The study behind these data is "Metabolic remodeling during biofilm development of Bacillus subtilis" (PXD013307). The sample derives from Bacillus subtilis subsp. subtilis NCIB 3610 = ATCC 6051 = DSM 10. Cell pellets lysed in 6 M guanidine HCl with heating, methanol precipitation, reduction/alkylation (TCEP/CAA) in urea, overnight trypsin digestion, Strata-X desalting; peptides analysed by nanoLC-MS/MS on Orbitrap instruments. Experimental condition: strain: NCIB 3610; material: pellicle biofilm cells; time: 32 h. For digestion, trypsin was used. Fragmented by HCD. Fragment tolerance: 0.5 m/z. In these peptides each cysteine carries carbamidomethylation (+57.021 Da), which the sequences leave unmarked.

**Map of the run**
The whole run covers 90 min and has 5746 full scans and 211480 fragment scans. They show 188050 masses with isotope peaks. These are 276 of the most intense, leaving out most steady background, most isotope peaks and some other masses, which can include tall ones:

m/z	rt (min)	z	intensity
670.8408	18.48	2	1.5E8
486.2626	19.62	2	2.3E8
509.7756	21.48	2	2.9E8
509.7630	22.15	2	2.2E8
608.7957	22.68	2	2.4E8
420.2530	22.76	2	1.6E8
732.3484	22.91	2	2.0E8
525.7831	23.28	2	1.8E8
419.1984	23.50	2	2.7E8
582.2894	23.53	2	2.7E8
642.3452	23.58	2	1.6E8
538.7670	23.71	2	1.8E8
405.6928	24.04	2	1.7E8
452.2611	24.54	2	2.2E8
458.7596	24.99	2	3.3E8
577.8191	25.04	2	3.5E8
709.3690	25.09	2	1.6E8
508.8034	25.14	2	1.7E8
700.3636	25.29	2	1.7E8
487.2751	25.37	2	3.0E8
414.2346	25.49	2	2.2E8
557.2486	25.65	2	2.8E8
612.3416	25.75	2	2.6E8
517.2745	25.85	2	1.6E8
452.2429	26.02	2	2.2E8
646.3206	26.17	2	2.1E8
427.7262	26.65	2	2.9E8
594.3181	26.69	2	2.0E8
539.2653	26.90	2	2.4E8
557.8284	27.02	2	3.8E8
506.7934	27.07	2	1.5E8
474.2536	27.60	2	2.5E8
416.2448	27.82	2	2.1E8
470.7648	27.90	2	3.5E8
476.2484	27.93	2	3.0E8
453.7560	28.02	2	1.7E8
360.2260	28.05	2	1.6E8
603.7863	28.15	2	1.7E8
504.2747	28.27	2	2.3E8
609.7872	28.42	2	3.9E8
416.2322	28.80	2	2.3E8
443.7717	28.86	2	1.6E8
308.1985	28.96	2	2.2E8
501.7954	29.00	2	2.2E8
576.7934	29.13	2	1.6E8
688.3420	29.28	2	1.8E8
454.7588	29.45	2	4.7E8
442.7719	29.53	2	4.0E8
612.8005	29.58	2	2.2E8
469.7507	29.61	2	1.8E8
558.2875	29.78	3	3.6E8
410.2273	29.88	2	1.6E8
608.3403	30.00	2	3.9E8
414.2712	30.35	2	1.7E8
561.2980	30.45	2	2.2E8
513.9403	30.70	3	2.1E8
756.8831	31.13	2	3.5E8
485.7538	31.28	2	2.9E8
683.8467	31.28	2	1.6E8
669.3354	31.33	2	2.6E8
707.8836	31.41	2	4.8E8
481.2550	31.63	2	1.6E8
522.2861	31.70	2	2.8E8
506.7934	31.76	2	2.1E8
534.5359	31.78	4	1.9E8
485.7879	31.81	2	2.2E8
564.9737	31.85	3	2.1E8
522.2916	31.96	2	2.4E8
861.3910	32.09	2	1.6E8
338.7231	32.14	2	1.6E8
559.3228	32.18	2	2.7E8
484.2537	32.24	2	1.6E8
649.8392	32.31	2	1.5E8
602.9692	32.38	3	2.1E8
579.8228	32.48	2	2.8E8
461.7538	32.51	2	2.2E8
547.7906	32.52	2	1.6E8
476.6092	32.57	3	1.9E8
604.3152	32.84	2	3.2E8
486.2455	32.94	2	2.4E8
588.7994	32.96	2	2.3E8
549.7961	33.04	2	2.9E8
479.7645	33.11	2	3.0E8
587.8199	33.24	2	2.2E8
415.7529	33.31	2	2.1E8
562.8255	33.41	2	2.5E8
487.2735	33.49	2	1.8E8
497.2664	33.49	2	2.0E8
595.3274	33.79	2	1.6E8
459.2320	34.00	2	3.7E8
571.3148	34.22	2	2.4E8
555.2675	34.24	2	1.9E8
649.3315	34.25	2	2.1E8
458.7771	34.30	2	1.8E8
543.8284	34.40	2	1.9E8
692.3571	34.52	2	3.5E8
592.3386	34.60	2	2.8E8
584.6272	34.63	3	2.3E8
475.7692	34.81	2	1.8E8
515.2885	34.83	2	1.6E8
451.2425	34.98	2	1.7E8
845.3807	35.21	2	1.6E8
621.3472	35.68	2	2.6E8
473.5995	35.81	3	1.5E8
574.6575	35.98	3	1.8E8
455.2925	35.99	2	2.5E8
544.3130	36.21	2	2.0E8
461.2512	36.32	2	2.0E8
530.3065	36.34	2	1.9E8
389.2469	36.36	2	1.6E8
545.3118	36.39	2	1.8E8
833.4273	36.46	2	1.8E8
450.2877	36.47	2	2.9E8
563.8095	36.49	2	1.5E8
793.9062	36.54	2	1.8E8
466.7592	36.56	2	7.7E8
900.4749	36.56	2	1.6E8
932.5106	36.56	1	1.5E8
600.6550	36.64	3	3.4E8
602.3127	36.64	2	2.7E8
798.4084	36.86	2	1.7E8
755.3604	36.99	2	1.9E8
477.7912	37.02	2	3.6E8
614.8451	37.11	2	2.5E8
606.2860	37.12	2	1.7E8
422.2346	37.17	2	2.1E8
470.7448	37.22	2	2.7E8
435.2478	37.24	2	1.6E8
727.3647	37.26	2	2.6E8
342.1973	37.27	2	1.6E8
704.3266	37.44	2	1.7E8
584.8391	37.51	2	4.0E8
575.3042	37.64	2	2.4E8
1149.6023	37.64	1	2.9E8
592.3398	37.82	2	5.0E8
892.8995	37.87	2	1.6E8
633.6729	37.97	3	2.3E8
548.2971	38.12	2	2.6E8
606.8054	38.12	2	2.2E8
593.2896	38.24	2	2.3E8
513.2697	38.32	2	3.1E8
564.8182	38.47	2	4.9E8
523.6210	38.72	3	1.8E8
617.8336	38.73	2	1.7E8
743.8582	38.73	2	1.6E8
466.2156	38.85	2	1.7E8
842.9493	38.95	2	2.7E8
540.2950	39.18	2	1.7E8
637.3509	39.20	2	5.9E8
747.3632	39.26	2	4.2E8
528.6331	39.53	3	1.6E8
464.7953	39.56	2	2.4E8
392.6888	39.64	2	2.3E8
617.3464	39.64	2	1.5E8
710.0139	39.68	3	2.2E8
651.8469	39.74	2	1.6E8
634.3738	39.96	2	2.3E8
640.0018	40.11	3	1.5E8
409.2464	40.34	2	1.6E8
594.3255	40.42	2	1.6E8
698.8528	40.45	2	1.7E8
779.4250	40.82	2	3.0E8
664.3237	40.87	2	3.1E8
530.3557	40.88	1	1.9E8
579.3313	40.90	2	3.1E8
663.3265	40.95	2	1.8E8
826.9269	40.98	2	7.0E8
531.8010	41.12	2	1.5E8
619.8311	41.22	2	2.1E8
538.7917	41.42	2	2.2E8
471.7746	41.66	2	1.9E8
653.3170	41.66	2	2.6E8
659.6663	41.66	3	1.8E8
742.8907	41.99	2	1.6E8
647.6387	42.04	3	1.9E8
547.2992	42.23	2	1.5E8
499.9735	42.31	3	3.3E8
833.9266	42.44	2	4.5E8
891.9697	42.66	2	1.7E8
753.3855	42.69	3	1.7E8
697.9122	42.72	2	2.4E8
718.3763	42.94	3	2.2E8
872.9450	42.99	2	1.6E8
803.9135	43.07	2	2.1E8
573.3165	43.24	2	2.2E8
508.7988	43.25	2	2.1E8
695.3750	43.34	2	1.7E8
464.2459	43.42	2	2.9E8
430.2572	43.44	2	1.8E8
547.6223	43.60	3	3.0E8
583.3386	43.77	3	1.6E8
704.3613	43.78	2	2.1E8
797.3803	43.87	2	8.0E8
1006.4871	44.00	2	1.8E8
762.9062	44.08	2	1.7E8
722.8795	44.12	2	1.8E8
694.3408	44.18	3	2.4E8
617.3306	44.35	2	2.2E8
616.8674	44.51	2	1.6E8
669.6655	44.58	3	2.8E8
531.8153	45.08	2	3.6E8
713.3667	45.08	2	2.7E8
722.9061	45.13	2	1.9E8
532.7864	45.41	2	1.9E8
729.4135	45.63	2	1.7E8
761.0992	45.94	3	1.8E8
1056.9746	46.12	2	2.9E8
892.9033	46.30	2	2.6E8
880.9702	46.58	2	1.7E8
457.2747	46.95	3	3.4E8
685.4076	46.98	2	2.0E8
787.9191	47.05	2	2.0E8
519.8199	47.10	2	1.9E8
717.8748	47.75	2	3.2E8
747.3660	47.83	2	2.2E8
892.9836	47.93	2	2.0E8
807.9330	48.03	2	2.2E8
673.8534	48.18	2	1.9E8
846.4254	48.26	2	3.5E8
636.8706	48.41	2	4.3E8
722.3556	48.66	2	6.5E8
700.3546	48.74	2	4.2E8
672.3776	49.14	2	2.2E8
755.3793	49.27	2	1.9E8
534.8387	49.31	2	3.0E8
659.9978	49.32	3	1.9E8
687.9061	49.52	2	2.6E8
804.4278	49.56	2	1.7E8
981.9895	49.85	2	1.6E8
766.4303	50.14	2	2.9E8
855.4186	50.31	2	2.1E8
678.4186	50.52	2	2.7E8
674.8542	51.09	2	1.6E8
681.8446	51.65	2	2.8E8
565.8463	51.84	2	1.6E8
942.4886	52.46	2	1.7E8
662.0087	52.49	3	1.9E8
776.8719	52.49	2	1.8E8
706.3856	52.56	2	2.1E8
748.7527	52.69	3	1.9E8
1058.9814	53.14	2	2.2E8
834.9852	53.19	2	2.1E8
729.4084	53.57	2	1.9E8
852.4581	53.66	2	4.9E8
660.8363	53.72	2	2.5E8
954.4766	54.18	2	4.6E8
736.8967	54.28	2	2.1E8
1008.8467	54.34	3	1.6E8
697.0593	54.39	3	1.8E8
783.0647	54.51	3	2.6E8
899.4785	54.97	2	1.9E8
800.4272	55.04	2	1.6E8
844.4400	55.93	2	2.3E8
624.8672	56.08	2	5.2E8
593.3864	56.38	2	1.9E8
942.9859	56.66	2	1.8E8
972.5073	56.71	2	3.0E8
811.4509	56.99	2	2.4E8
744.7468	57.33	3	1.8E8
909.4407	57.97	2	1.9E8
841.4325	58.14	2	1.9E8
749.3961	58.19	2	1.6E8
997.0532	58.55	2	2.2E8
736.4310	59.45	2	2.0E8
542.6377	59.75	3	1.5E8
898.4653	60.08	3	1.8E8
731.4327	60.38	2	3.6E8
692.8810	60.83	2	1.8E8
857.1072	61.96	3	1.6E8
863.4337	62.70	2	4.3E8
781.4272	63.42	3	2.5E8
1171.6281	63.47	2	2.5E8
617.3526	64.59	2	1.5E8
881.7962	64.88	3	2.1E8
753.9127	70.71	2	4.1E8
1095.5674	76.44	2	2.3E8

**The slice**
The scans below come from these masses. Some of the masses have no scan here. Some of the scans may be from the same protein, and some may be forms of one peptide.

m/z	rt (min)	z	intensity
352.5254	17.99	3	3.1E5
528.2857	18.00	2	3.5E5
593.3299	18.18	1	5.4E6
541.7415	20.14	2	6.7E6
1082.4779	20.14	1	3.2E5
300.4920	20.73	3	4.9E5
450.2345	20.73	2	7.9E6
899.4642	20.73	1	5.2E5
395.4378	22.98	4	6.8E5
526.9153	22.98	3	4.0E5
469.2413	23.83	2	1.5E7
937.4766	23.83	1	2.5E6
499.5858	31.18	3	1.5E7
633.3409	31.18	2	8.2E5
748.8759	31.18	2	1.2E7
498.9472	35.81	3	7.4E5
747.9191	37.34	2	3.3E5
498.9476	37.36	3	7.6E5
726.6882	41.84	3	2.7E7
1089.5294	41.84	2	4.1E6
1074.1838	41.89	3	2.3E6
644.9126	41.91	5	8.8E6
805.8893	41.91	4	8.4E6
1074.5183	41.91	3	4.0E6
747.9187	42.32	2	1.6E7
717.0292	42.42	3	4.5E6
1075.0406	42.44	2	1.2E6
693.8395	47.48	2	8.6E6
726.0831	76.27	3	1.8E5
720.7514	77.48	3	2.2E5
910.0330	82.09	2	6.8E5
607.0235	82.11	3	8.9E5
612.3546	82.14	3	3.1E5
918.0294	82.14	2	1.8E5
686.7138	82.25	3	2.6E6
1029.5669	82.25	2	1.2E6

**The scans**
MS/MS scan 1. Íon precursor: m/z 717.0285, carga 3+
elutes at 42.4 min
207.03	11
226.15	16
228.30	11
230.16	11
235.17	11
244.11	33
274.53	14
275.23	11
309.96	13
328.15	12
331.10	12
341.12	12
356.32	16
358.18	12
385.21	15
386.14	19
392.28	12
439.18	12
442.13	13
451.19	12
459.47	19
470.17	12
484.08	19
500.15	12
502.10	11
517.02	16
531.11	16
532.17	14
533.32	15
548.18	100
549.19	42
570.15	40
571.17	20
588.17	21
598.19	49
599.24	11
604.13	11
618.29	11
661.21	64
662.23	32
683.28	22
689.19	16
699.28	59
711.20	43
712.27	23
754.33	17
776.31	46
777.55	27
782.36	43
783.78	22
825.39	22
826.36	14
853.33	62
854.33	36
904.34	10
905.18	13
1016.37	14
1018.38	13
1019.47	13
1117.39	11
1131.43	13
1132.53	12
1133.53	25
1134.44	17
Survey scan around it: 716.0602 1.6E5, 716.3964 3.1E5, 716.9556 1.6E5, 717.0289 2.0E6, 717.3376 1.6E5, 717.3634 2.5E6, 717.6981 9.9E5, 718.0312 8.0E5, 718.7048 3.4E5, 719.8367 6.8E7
Labelled peaks: 451.19 y3 | 226.15 y3++ | 548.18 y4 | 274.53 y4++ | 661.21 y5 | 331.10 y5++ | 776.31 y6 | 904.34 y7 | 1018.38 y8 | 1133.53 y9 | 385.21 b3 | 484.08 b4 | 598.19 b5 | 356.32 b6++ | 782.36 b7 | 853.33 b8 | 1016.37 b9 | 1131.43 b10 | 531.11 y4-NH3 | 683.28 a6 | 754.33 a7 | 825.39 a8 | 549.19 y4 isotope | 599.24 b5 isotope | 662.23 y5 isotope | 854.33 b8 isotope | 1134.44 y9 isotope
Call: VREVNLAAYDNQDLPFER, 99%

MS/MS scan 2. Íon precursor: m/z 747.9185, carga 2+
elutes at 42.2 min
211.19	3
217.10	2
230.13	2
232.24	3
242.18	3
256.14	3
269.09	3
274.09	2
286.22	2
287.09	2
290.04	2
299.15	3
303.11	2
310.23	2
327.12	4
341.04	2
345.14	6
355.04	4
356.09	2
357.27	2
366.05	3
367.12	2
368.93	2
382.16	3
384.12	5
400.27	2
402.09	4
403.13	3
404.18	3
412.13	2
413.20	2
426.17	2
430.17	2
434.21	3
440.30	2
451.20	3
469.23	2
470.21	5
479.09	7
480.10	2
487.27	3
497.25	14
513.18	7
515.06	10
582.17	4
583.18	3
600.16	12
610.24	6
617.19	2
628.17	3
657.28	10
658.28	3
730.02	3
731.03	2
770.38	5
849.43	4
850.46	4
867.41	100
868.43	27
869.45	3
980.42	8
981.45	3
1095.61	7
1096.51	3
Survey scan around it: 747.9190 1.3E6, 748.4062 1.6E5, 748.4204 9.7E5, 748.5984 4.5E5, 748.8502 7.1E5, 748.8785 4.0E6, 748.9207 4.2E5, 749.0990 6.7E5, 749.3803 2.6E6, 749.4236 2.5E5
Labelled peaks: 303.11 y3 | 513.18 y5 | 600.16 y6 | 657.28 y7 | 770.38 y8 | 867.41 y9 | 980.42 y10 | 1095.61 y11 | 242.18 b3 | 299.15 b4 | 400.27 b5 | 515.06 b6 | 628.17 b7 | 849.43 y9-H2O | 850.46 y9-NH3 | 382.16 b5-H2O | 497.25 b6-H2O | 610.24 b7-H2O | 658.28 y7 isotope | 868.43 y9 isotope | 981.45 y10 isotope | 1096.51 y11 isotope
Call: LGAGTDIPIGSPIAGR, 99%

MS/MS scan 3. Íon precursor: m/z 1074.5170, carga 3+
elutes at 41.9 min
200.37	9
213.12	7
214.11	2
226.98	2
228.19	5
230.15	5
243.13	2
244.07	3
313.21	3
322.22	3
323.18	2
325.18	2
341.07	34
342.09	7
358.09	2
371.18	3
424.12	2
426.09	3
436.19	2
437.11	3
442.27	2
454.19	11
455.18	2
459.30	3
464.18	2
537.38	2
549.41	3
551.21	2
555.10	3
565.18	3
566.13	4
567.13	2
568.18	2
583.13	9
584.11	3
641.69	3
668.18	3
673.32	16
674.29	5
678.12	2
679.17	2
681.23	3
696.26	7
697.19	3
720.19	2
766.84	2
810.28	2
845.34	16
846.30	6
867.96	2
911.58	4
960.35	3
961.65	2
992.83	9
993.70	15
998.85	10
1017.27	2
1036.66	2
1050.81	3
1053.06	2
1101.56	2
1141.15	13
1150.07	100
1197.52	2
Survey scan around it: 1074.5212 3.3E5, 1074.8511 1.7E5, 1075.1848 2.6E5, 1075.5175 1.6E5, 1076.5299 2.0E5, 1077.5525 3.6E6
Labelled peaks: 322.22 y2 | 459.30 y3 | 230.15 y3++ | 673.32 y5 | 845.34 y7 | 960.35 y8 | 993.70 y17++ | 1050.81 y18++ | 1150.07 y20++ | 998.85 y26+++ | 228.19 b2 | 325.18 b3 | 568.18 b5 | 681.23 b6 | 341.07 b6++ | 810.28 b7 | 1141.15 y20-H2O++ | 551.21 b5-NH3 | 674.29 y5 isotope | 846.30 y7 isotope
Call: NLPDQLELPTDYSR(+0.98)PAEPSHDGDTIHFR, 65%; else NLPDQLELPTDYSRPAEPSHDGDTIHFR isolated at M+1, 20%

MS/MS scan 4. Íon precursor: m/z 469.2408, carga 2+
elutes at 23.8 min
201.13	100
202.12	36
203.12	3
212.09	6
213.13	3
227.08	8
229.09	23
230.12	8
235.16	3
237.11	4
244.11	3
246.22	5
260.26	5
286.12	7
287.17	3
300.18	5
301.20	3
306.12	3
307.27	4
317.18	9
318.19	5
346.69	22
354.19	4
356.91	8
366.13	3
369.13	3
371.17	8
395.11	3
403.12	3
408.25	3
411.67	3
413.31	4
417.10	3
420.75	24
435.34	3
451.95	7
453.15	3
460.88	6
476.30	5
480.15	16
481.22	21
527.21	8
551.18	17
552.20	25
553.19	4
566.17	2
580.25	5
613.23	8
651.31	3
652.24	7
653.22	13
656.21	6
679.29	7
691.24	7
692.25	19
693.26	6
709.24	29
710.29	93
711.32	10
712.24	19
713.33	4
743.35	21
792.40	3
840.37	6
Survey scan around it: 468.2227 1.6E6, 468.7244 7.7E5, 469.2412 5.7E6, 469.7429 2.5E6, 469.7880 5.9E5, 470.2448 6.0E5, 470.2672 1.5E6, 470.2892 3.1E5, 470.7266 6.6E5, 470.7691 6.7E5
Labelled peaks: 246.22 y2 | 317.18 y3 | 480.15 y4 | 551.18 y5 | 652.24 y6 | 709.24 y7 | 286.12 b3 | 692.25 b7 | 300.18 y3-NH3 | 691.24 y7-H2O | 369.13 b4-H2O | 201.13 a2 | 229.09 b2 or y2-NH3 | 693.26 b7 isotope
Call: DLGTAYAAR, 99%

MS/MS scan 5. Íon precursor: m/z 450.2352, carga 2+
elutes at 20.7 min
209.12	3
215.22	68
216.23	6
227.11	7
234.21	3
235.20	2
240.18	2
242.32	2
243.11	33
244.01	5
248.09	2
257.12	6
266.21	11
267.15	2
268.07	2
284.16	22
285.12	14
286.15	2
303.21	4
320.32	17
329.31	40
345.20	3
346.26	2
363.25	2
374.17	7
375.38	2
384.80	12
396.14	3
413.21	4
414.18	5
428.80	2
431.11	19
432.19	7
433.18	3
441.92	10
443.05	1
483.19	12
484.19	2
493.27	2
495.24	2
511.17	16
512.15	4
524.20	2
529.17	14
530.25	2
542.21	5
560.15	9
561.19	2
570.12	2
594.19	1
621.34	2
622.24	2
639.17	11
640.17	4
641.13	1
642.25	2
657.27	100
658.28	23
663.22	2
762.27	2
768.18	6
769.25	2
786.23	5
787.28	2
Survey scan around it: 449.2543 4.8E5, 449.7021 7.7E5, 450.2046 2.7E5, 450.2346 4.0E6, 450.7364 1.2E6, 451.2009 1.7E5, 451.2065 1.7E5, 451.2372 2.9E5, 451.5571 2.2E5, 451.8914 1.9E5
Labelled peaks: 284.16 y2 | 431.11 y3 | 560.15 y4 | 657.27 y5 | 329.31 y5++ | 786.23 y6 | 243.11 b2 | 266.21 y2-H2O | 413.21 y3-H2O | 414.18 y3-NH3 | 542.21 y4-H2O | 639.17 y5-H2O | 320.32 y5-H2O++ | 384.80 y6-H2O++ | 215.22 a2 | 432.19 y3 isotope | 561.19 y4 isotope | 658.28 y5 isotope | 787.28 y6 isotope
Call: IEPEFHK, 99%

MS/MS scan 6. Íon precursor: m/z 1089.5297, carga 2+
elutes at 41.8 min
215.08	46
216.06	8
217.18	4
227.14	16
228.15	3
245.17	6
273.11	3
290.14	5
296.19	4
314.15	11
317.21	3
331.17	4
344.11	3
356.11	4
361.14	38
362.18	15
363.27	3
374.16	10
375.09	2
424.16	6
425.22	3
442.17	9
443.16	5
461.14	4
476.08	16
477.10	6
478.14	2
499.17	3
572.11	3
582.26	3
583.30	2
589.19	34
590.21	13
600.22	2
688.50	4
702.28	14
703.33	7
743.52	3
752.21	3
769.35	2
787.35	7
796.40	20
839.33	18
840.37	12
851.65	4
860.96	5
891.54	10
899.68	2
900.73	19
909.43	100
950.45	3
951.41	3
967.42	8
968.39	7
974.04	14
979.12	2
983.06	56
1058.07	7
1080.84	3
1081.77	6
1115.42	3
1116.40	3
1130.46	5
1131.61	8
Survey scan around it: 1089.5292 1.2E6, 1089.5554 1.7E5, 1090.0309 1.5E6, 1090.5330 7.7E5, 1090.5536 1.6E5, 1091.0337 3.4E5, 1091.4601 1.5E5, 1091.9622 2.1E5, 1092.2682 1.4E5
Labelled peaks: 290.14 y2 | 361.14 y3 | 476.08 y4 | 589.19 y5 | 702.28 y6 | 839.33 y7 | 967.42 y8 | 1130.46 y9 | 215.08 b2 | 362.18 b3 | 273.11 y2-NH3 | 572.11 y5-NH3 | 950.45 y8-NH3 | 442.17 b4-NH3 | 363.27 b3 isotope | 477.10 y4 isotope | 590.21 y5 isotope | 703.33 y6 isotope | 840.37 y7 isotope
Call: TIFPESQGTSYQHILDADR, 99%

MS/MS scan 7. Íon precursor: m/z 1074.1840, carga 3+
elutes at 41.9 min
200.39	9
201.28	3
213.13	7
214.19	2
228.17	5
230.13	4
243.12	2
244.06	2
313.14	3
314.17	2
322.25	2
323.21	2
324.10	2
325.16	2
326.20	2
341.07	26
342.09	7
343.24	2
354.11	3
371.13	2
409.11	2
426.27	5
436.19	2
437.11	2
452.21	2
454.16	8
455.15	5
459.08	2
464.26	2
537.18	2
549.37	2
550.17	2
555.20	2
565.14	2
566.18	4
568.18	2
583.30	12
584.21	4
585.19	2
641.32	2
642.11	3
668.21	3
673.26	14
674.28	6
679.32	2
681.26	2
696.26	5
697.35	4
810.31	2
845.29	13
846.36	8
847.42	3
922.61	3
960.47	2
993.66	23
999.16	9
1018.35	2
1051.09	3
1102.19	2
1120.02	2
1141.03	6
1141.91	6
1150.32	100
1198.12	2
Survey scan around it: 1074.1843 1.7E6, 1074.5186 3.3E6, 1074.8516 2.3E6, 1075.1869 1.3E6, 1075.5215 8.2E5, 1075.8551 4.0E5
Labelled peaks: 322.25 y2 | 459.08 y3 | 230.13 y3++ | 673.26 y5 | 845.29 y7 | 228.17 b2 | 341.07 b6++ | 674.28 y5 isotope | 846.36 y7 isotope
Call: NLPDQLELPTDYSRPAEPSHDGDTIHFR, 90%

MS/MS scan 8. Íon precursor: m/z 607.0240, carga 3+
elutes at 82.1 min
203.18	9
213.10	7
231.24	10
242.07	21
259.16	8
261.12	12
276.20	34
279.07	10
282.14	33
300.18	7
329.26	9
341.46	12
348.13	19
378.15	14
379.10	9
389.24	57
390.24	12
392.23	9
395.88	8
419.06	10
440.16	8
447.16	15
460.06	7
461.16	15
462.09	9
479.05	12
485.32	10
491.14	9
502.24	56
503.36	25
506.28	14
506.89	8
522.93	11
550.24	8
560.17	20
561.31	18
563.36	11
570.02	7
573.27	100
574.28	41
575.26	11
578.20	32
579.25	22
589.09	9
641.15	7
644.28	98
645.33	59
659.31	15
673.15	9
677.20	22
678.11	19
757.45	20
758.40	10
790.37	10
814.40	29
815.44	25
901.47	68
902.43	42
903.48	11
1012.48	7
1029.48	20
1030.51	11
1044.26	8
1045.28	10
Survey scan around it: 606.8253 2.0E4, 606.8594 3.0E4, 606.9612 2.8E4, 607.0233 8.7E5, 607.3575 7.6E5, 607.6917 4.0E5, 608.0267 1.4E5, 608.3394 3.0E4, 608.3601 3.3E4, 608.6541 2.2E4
Labelled peaks: 276.20 y2 | 389.24 y3 | 502.24 y4 | 573.27 y5 | 644.28 y6 | 757.45 y7 | 814.40 y8 | 901.47 y9 | 1029.48 y10 | 300.18 b3 | 447.16 b4 | 578.20 b5 | 677.20 b6 | 790.37 b7 | 460.06 b8++ | 1012.48 y10-NH3 | 282.14 b3-H2O | 560.17 b5-H2O | 522.93 b10-H2O++ | 550.24 a5 | 659.31 b6-H2O or b13++ | 390.24 y3 isotope | 574.28 y5 isotope | 758.40 y7 isotope | 902.43 y9 isotope | 1030.51 y10 isotope
Call: VSLFMVLQSGLAALLTR, 99%

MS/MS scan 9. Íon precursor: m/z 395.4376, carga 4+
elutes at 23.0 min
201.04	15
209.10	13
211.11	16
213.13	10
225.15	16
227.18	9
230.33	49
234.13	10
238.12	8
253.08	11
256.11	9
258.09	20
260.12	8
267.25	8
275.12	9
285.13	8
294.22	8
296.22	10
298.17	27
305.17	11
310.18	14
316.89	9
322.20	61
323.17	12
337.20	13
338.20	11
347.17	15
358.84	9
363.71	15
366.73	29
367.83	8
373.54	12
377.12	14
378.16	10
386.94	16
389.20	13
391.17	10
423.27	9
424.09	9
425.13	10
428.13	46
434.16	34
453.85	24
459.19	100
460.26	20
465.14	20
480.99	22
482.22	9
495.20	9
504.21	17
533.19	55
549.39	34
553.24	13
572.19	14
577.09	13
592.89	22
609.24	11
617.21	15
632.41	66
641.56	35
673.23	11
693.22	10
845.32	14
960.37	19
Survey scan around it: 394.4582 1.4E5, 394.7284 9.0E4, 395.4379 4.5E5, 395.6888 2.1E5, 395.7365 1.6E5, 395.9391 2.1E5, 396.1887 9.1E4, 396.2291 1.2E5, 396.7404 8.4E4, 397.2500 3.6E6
Against scan 7, the neutral mass is about 1641.81 Da lighter. Shared peaks include scan 7's y2, y3, y3++, y5 and y7.
Labelled peaks: 322.20 y2 | 459.19 y3 | 230.33 y3++ | 572.19 y4 | 673.23 y5 | 845.32 y7 | 423.27 y7++ | 960.37 y8 | 480.99 y8++ | 549.39 y9++ | 592.89 y10++ | 641.56 y11++ | 428.13 y11+++ | 298.17 b3 | 310.18 b6++ | 453.85 b9++ | 504.21 b10++ | 305.17 y2-NH3 | 632.41 y11-H2O++ | 377.12 b4-H2O | 391.17 parent-H2O++++ | 460.26 y3 isotope
Call: PAEPSHDGDTIHFR, 99%

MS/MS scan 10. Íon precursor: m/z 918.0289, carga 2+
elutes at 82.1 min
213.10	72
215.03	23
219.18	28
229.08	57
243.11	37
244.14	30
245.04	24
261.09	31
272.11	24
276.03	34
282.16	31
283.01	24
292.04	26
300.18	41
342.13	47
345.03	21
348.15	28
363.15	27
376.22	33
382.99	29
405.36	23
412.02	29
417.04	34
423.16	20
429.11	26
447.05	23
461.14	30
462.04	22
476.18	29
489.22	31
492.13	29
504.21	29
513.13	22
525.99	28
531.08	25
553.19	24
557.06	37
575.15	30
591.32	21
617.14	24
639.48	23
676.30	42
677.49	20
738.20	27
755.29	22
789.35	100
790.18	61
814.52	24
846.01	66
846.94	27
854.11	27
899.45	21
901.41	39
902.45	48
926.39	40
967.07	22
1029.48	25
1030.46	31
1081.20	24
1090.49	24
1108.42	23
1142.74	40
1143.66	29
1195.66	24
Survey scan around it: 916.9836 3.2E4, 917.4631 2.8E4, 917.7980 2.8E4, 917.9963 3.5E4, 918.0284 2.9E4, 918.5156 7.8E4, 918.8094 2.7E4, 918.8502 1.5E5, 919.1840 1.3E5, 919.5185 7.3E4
Compared with scan 8, this peptide measures about 15.99 Da heavier. The peaks in common include scan 8's b3, b4, y2, y8, y9 and y10.
Labelled peaks: 276.03 y2 | 814.52 y8 | 901.41 y9 | 1029.48 y10 | 1142.74 y11 | 300.18 b3 | 447.05 b4 | 282.16 b3-H2O | 429.11 b4-H2O | 272.11 a3 | 1143.66 y11 isotope
Call: VSLFM(+15.99)VLQSGLAALLTR, 90%

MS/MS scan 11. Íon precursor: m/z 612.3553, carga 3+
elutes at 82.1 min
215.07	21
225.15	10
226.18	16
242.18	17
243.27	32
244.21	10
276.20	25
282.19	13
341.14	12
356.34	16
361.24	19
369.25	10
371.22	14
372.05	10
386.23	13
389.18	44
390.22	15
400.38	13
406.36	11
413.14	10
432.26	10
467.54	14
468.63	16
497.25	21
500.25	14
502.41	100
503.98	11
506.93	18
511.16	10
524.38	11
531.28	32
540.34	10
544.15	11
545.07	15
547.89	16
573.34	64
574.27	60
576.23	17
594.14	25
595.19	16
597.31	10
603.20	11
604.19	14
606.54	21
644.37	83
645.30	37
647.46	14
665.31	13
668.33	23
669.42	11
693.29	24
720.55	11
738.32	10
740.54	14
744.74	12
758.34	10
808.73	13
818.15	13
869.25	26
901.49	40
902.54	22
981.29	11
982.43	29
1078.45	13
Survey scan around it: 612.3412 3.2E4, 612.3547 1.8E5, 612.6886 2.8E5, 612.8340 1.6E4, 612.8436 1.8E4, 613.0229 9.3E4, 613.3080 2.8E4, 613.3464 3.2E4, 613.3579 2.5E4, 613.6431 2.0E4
Compared with scan 8, the neutral mass is about 15.99 Da heavier. The peaks in common include that scan's y2, y3, y5, y6 and y9. Moved by the same mass: scan 8's b6 to 693.29.
Labelled peaks: 276.20 y2 | 389.18 y3 | 573.34 y5 | 644.37 y6 | 901.49 y9 | 693.29 b6 | 511.16 b9++ | 1078.45 b10 | 371.22 y3-H2O | 282.19 b3-H2O | 576.23 b5-H2O | 665.31 a6 | 502.41 y4 or b9-H2O++ | 606.54 parent-H2O+++ | 390.22 y3 isotope | 645.30 y6 isotope | 902.54 y9 isotope
Call: VSLFM(+15.99)VLQSGLAALLTR, 99%

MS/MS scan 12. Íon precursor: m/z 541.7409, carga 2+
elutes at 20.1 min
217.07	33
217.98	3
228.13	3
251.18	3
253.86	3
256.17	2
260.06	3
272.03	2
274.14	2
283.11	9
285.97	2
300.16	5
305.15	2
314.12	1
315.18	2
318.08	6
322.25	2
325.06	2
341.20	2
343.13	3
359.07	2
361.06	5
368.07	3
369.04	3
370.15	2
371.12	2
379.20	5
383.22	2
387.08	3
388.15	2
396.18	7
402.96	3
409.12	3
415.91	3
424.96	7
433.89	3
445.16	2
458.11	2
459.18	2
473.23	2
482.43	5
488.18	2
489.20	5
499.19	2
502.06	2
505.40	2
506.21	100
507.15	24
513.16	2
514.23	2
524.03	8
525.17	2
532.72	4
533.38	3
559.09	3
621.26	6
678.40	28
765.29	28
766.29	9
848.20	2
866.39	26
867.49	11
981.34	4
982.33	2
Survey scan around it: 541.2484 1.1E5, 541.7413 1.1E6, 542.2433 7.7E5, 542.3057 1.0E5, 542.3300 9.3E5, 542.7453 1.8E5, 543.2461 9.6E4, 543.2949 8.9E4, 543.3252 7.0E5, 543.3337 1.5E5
Labelled peaks: 409.12 y3 | 506.21 y4 | 621.26 y5 | 678.40 y6 | 765.29 y7 | 866.39 y8 | 981.34 y9 | 217.07 b2 | 318.08 b3 | 488.18 y4-H2O | 489.20 y4-NH3 | 300.16 b3-H2O | 387.08 b4-H2O | 559.09 b6-H2O | 532.72 parent-H2O++ | 507.15 y4 isotope | 766.29 y7 isotope | 867.49 y8 isotope | 982.33 y9 isotope
Call: TDTSGDPSFR, 99%

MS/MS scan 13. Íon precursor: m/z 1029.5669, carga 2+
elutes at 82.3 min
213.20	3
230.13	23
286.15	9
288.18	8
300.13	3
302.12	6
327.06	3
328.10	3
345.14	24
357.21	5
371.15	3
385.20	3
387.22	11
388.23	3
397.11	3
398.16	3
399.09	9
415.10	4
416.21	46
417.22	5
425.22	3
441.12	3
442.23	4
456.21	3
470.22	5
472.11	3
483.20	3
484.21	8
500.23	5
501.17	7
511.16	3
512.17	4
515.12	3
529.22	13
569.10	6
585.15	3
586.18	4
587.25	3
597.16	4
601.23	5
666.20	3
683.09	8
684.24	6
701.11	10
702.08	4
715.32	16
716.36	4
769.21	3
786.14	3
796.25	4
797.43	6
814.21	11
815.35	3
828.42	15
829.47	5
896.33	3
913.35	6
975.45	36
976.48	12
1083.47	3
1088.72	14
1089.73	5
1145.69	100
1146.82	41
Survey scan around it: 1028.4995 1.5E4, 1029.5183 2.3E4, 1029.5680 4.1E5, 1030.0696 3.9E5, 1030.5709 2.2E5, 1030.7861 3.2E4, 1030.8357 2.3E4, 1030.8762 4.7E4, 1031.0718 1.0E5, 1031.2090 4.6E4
Labelled peaks: 288.18 y2 | 387.22 y3 | 500.23 y4 | 601.23 y5 | 715.32 y6 | 828.42 y7 | 975.45 y8 | 1088.72 y9 | 1145.69 y10 | 230.13 b2 | 345.14 b3 | 416.21 b4 | 529.22 b5 | 586.18 b6 | 701.11 b7 | 814.21 b8 | 913.35 b9 | 1083.47 b11 | 483.20 y4-NH3 | 327.06 b3-H2O | 398.16 b4-H2O | 399.09 b4-NH3 | 511.16 b5-H2O | 512.17 b5-NH3 | 569.10 b6-NH3 | 683.09 b7-H2O | 796.25 b8-H2O | 797.43 b8-NH3 | 896.33 b9-NH3 | 501.17 a5 | 417.22 b4 isotope | 702.08 b7 isotope | 716.36 y6 isotope | 815.35 b8 isotope | 829.47 y7 isotope | 976.48 y8 isotope | 1089.73 y9 isotope | 1146.82 y10 isotope
Call: NDDALGDLVGLFINTLVLR, 99%

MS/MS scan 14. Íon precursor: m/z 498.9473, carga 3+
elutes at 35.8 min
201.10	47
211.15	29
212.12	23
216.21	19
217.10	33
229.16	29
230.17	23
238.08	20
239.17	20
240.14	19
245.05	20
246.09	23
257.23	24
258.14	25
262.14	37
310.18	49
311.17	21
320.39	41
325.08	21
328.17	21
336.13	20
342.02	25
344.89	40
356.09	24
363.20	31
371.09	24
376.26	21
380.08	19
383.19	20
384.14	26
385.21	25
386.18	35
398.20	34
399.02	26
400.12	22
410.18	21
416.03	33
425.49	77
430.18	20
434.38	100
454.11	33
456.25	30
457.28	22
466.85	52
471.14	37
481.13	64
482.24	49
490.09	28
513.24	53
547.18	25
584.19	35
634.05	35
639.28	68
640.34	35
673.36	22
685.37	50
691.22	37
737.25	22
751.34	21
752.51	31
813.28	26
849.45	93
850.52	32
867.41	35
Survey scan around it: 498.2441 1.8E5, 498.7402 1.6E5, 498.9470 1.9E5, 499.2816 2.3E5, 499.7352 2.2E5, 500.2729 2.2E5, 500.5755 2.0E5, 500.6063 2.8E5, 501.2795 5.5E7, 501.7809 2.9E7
Labelled peaks: 416.03 y4 | 513.24 y5 | 257.23 y5++ | 386.18 y8++ | 867.41 y9 | 434.38 y9++ | 691.22 y15++ | 363.20 b8++ | 398.20 y4-H2O
Call: LGAGTDIPIGSPIAGR, 90%

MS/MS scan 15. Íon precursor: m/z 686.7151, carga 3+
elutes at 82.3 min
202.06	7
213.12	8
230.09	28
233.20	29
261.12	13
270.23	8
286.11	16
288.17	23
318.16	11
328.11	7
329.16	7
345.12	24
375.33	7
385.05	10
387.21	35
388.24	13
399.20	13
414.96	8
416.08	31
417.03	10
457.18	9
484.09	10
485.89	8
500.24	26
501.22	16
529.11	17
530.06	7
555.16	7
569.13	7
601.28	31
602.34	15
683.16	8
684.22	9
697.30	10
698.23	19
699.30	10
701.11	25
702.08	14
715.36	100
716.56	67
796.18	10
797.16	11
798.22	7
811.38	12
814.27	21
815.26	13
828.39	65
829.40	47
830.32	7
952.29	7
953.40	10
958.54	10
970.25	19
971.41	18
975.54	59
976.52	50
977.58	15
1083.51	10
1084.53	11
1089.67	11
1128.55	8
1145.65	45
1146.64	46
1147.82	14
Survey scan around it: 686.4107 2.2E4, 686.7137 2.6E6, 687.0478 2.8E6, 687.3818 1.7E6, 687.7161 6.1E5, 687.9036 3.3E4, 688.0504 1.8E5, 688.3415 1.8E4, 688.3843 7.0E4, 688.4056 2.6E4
Same neutral mass as scan 13, at another charge and at about the same time. Recurring here: scan 13's y2, y3, y4, y5, y6, y7, y8 and y10.
Labelled peaks: 288.17 y2 | 387.21 y3 | 500.24 y4 | 601.28 y5 | 715.36 y6 | 828.39 y7 | 975.54 y8 | 1145.65 y10 | 230.09 b2 | 345.12 b3 | 416.08 b4 | 529.11 b5 | 701.11 b7 | 814.27 b8 | 457.18 b9++ | 970.25 b10 | 485.89 b10++ | 1083.51 b11 | 270.23 y2-H2O | 697.30 y6-H2O | 811.38 y7-NH3 | 958.54 y8-NH3 | 1128.55 y10-NH3 | 328.11 b3-NH3 | 569.13 b6-NH3 | 683.16 b7-H2O | 684.22 b7-NH3 | 796.18 b8-H2O | 952.29 b10-H2O | 202.06 a2 | 388.24 y3 isotope | 417.03 b4 isotope | 530.06 b5 isotope | 602.34 y5 isotope | 702.08 b7 isotope | 815.26 b8 isotope
Call: NDDALGDLVGLFINTLVLR, 99%

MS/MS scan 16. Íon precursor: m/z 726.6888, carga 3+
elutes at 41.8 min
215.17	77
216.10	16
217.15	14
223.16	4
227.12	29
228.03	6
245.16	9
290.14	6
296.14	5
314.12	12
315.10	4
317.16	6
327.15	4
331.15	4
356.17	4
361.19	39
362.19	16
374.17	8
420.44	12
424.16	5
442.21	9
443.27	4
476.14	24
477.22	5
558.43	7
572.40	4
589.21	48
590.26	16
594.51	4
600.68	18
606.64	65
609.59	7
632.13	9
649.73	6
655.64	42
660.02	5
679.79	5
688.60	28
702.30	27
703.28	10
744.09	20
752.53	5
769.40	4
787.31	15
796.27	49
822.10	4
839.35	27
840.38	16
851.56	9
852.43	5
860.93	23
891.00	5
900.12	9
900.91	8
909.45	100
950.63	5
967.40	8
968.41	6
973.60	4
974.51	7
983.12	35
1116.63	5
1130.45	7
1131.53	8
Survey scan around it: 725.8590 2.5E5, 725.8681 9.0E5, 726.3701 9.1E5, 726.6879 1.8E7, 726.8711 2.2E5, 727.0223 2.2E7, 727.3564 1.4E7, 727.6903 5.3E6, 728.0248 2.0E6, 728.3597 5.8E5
Same neutral mass as scan 6, in a different charge state and at about the same time. Shared peaks include scan 6's y2, y3, y4, y5, y6, y7, y8 and y9.
Labelled peaks: 290.14 y2 | 361.19 y3 | 476.14 y4 | 589.21 y5 | 702.30 y6 | 839.35 y7 | 420.44 y7++ | 967.40 y8 | 1130.45 y9 | 688.60 y12++ | 752.53 y13++ | 796.27 y14++ | 655.64 y17+++ | 215.17 b2 | 442.21 b4-NH3 | 606.64 b11++ or y16+++ | 851.56 y15-H2O++ or b15++ | 477.22 y4 isotope | 590.26 y5 isotope | 703.28 y6 isotope | 840.38 y7 isotope
Call: TIFPESQGTSYQHILDADR, 99%

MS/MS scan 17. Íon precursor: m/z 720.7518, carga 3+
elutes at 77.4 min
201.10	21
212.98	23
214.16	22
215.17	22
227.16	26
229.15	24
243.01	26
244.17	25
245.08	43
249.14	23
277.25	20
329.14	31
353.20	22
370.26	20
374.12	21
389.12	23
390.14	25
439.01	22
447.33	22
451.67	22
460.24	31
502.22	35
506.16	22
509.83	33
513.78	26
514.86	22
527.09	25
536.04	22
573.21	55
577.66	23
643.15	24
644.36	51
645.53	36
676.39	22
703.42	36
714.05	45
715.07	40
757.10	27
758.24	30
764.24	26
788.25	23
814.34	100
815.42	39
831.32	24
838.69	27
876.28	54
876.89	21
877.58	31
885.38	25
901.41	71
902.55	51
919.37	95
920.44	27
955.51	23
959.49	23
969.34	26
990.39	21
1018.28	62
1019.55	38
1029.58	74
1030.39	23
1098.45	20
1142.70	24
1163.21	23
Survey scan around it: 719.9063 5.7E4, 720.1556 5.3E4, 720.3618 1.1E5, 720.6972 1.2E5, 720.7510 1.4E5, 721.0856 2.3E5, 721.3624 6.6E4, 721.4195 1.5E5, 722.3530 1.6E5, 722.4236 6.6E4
Compared with scan 8, the neutral mass is about 341.18 Da heavier. The peaks in common include scan 8's y3, y4, y5, y6, y8, y9 and y10. Moved by the same mass: that scan's b4 to 788.25 (b7 here), b5 to 919.37 (b8 here), b6 to 1018.28 (b9 here).
Labelled peaks: 389.12 y3 | 502.22 y4 | 573.21 y5 | 644.36 y6 | 814.34 y8 | 901.41 y9 | 1029.58 y10 | 1142.70 y11 | 788.25 b7 | 919.37 b8 | 460.24 b8++ | 1018.28 b9 | 509.83 b9++ | 877.58 b17-H2O++ | 990.39 a9 | 815.42 y8 isotope | 902.55 y9 isotope | 920.44 b8 isotope | 1030.39 y10 isotope
Call: ANRVSLFMVLQSGLAALLTR, 99%

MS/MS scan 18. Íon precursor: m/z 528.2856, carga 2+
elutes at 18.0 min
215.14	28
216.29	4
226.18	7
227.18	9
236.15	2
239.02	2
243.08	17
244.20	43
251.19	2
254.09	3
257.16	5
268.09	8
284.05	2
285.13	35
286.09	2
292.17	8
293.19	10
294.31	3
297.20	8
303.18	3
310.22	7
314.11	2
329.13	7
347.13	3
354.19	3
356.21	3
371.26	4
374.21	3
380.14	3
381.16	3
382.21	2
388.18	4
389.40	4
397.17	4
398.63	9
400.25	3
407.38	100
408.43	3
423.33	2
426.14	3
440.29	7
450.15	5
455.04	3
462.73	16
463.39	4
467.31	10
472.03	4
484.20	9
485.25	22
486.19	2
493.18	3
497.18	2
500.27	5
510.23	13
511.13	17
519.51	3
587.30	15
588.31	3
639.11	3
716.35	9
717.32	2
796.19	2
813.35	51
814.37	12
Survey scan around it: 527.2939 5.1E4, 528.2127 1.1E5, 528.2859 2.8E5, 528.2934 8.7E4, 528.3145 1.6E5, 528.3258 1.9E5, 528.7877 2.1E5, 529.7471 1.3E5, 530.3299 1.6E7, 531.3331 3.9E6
Compared with scan 5, this peptide measures about 156.10 Da heavier. Recurring here: scan 5's b2. Moved by the same mass, divided by the ion's charge: scan 5's y2 to 440.29 (y3 here), y3 to 587.30 (y4 here), y4 to 716.35 (y5 here), y5 to 813.35 (y6 here), y5++ to 407.38 (y6++ here).
Labelled peaks: 303.18 y2 | 440.29 y3 | 587.30 y4 | 716.35 y5 | 813.35 y6 | 407.38 y6++ | 243.08 b2 | 285.13 y2-H2O | 462.73 y7-H2O++ | 215.14 a2 | 717.32 y5 isotope | 814.37 y6 isotope
Call: IEPEFHKR, 99%

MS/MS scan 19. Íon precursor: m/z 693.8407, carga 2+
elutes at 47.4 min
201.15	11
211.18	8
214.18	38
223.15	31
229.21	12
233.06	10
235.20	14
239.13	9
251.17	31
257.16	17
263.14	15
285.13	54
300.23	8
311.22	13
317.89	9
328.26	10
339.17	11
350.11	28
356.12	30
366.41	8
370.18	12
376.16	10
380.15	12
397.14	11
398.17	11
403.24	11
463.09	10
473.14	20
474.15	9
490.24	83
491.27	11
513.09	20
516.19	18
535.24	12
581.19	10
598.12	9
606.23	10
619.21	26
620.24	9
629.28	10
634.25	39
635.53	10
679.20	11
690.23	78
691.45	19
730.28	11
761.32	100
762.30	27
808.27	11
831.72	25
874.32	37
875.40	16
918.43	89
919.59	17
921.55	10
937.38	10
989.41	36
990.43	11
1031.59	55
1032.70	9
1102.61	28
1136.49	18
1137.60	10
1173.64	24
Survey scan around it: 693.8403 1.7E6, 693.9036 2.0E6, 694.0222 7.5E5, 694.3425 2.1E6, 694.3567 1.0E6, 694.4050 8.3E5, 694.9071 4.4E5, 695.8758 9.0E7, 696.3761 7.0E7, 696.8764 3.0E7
Labelled peaks: 490.24 y4 | 619.21 y5 | 690.23 y6 | 761.32 y7 | 874.32 y8 | 989.41 y9 | 1136.49 y10 | 251.17 b2 | 513.09 b4 | 376.16 y3-NH3 | 473.14 y4-NH3 | 233.06 b2-H2O | 380.15 b3-H2O | 679.20 b6-H2O | 223.15 a2 | 370.18 a3 | 598.12 a5 | 491.27 y4 isotope | 620.24 y5 isotope | 762.30 y7 isotope | 875.40 y8 isotope | 990.43 y9 isotope | 1137.60 y10 isotope
Call: YSFDLAAEPAFR, 99%

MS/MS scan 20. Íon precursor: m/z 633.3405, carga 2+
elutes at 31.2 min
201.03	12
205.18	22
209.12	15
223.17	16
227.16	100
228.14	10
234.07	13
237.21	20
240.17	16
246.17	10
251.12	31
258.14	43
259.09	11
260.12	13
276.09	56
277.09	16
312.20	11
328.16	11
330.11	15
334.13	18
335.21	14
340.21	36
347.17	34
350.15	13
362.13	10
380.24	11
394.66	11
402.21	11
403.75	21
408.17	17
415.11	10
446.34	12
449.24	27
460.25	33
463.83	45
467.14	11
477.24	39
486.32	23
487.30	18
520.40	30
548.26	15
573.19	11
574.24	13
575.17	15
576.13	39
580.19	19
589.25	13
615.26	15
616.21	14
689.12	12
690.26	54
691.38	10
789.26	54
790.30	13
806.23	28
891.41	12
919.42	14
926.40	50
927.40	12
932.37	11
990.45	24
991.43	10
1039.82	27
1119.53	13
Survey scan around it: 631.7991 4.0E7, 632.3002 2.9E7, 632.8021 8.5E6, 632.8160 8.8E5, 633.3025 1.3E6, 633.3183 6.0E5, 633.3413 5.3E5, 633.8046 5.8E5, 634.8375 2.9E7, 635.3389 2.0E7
Labelled peaks: 276.09 y2 | 347.17 y3 | 460.25 y4 | 589.25 y5 | 690.26 y6 | 789.26 y7 | 926.40 y8 | 463.83 y8++ | 520.40 y9++ | 227.16 b2 | 340.21 b3 | 477.24 b4 | 576.13 b5 | 806.23 b7 | 919.42 b8 | 990.45 b9 | 1119.53 b10 | 209.12 b2-H2O | 312.20 a3 | 449.24 a4 | 691.38 y6 isotope | 790.30 y7 isotope | 927.40 y8 isotope | 991.43 b9 isotope
Call: PELHVTEIAEK, 99%

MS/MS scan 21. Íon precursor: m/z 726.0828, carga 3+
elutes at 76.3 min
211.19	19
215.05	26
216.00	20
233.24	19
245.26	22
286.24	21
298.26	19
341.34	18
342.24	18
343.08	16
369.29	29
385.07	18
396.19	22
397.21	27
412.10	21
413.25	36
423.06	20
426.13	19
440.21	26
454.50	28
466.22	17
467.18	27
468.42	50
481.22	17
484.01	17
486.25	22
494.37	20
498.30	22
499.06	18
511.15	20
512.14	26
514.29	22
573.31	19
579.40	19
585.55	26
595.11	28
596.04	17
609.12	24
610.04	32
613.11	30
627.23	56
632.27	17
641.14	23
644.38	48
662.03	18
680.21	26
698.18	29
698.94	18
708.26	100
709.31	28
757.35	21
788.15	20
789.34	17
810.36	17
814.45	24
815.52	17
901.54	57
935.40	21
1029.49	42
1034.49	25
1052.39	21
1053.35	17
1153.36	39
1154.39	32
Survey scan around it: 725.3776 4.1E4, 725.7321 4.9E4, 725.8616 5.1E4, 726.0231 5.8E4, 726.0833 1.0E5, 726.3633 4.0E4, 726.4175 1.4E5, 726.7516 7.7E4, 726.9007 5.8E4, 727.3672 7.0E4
Against scan 17, the neutral mass is about 15.99 Da heavier. The peaks in common include scan 17's y5, y6, y8, y9 and y10. Shifted by that mass, divided by the ion's charge: that scan's b8 to 935.40, b8++ to 468.42, b9 to 1034.49.
Labelled peaks: 573.31 y5 | 644.38 y6 | 757.35 y7 | 814.45 y8 | 901.54 y9 | 1029.49 y10 | 342.24 b3 | 935.40 b8 | 468.42 b8++ | 1034.49 b9 | 511.15 b5-NH3 | 413.25 a4
Call: ANRVSLFM(+15.99)VLQSGLAALLTR, 99%

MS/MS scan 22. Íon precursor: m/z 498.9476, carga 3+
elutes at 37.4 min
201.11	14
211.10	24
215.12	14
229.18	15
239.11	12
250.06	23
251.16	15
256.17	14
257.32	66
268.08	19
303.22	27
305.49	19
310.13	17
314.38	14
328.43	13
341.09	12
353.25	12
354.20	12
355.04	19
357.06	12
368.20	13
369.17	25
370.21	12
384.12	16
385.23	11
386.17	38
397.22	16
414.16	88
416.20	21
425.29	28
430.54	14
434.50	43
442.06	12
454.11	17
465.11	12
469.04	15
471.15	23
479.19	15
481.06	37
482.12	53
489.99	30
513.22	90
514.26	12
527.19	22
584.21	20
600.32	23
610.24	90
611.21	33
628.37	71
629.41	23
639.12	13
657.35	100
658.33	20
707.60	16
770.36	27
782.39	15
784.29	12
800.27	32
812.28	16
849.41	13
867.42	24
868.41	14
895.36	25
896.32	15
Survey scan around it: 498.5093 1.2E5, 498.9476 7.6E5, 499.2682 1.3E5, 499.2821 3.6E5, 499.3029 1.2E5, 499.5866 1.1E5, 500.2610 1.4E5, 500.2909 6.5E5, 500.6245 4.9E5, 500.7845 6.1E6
Same precursor as scan 14, but 2 min later. Shared peaks include that scan's y4, y5, y5++, y8++, y9 and y9++.
Labelled peaks: 303.22 y3 | 416.20 y4 | 513.22 y5 | 257.32 y5++ | 600.32 y6 | 657.35 y7 | 770.36 y8 | 386.17 y8++ | 867.42 y9 | 434.50 y9++ | 628.37 b7 | 895.36 b10 | 610.24 b7-H2O | 514.26 y5 isotope | 611.21 b7-H2O isotope | 629.41 b7 isotope | 658.33 y7 isotope | 868.41 y9 isotope | 896.32 b10 isotope
Call: LGAGTDIPIGSPIAGR, 90%

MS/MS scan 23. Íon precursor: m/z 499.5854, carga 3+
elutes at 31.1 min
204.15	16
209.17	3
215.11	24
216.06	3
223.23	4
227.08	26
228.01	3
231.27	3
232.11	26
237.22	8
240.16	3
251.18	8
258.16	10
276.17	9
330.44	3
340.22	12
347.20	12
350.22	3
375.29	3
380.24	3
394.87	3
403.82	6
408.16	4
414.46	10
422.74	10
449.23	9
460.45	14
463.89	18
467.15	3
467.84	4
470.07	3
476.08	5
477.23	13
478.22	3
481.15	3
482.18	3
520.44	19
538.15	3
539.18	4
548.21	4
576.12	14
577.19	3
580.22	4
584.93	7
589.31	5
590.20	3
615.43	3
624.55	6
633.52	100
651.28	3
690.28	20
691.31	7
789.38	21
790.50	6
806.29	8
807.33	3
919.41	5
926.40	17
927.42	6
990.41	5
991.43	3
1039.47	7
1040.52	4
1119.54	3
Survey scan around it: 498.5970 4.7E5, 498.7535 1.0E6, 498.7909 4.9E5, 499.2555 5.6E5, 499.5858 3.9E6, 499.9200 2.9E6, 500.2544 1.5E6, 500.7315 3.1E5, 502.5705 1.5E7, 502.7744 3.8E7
Compared with scan 20, this peptide measures about 231.07 Da heavier. The two peak together, so the shorter may have broken off the longer in the ion source. Recurring here: scan 20's y3, y4, y5, y6, y7, y8, y8++ and y9++.
Labelled peaks: 276.17 y2 | 347.20 y3 | 460.45 y4 | 589.31 y5 | 690.28 y6 | 789.38 y7 | 926.40 y8 | 463.89 y8++ | 1039.47 y9 | 520.44 y9++ | 584.93 y10++ | 633.52 y11++ | 422.74 y11+++ | 232.11 b2 | 258.16 y2-H2O | 204.15 a2 | 576.12 b10++ or y10-H2O++ | 691.31 y6 isotope | 790.50 y7 isotope | 927.42 y8 isotope | 1040.52 y9 isotope
Call: ACPELHVTEIAEK, 99%

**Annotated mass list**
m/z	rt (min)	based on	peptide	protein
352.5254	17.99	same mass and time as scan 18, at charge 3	IEPEFHKR	dhbF
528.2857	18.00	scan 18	IEPEFHKR	dhbF
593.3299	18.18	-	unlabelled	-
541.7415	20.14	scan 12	TDTSGDPSFR	dhbF
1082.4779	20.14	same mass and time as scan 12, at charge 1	TDTSGDPSFR	dhbF
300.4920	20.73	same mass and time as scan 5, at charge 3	IEPEFHK	dhbF
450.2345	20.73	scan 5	IEPEFHK	dhbF
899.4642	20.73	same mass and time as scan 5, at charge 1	IEPEFHK	dhbF
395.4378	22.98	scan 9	PAEPSHDGDTIHFR	dhbF
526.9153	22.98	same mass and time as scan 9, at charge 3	PAEPSHDGDTIHFR	dhbF
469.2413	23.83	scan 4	DLGTAYAAR	dhbF
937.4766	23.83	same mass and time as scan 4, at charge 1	DLGTAYAAR	dhbF
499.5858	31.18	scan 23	ACPELHVTEIAEK	dhbF
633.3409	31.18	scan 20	PELHVTEIAEK	dhbF
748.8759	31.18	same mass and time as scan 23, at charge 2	ACPELHVTEIAEK	dhbF
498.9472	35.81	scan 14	LGAGTDIPIGSPIAGR	dhbF
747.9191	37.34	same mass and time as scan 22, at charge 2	LGAGTDIPIGSPIAGR	dhbF
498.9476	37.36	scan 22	LGAGTDIPIGSPIAGR	dhbF
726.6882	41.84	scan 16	TIFPESQGTSYQHILDADR	dhbF
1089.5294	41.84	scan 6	TIFPESQGTSYQHILDADR	dhbF
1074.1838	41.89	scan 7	NLPDQLELPTDYSRPAEPSHDGDTIHFR	dhbF
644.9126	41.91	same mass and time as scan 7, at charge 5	NLPDQLELPTDYSRPAEPSHDGDTIHFR	dhbF
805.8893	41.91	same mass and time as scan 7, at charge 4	NLPDQLELPTDYSRPAEPSHDGDTIHFR	dhbF
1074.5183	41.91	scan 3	NLPDQLELPTDYSR(+0.98)PAEPSHDGDTIHFR (modification uncertain)	dhbF
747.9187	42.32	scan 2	LGAGTDIPIGSPIAGR	dhbF
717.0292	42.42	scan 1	VREVNLAAYDNQDLPFER	dhbF
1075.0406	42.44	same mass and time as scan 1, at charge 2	VREVNLAAYDNQDLPFER	dhbF
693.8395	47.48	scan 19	YSFDLAAEPAFR	dhbF
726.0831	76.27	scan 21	ANRVSLFM(+15.99)VLQSGLAALLTR	dhbF
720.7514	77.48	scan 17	ANRVSLFMVLQSGLAALLTR	dhbF
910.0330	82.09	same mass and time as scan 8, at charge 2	VSLFMVLQSGLAALLTR	dhbF
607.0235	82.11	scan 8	VSLFMVLQSGLAALLTR	dhbF
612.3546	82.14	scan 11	VSLFM(+15.99)VLQSGLAALLTR	dhbF
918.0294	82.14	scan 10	VSLFM(+15.99)VLQSGLAALLTR	dhbF
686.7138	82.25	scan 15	NDDALGDLVGLFINTLVLR	dhbF
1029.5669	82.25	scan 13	NDDALGDLVGLFINTLVLR	dhbF

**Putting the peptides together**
- Scans 1, 2, 3, 4, 5, 6, 7, 8, 9, 10, 11, 12, 13, 14, 15, 16, 17, 18, 19, 20, 21, 22 and 23: 15 peptides of Dimodular nonribosomal peptide synthase (dhbF, P45745). These scans cover residues 1106-1137, 1149-1160, 1193-1201, 1250-1285, 1292-1356 and 1362-1379 of its 2378 residues.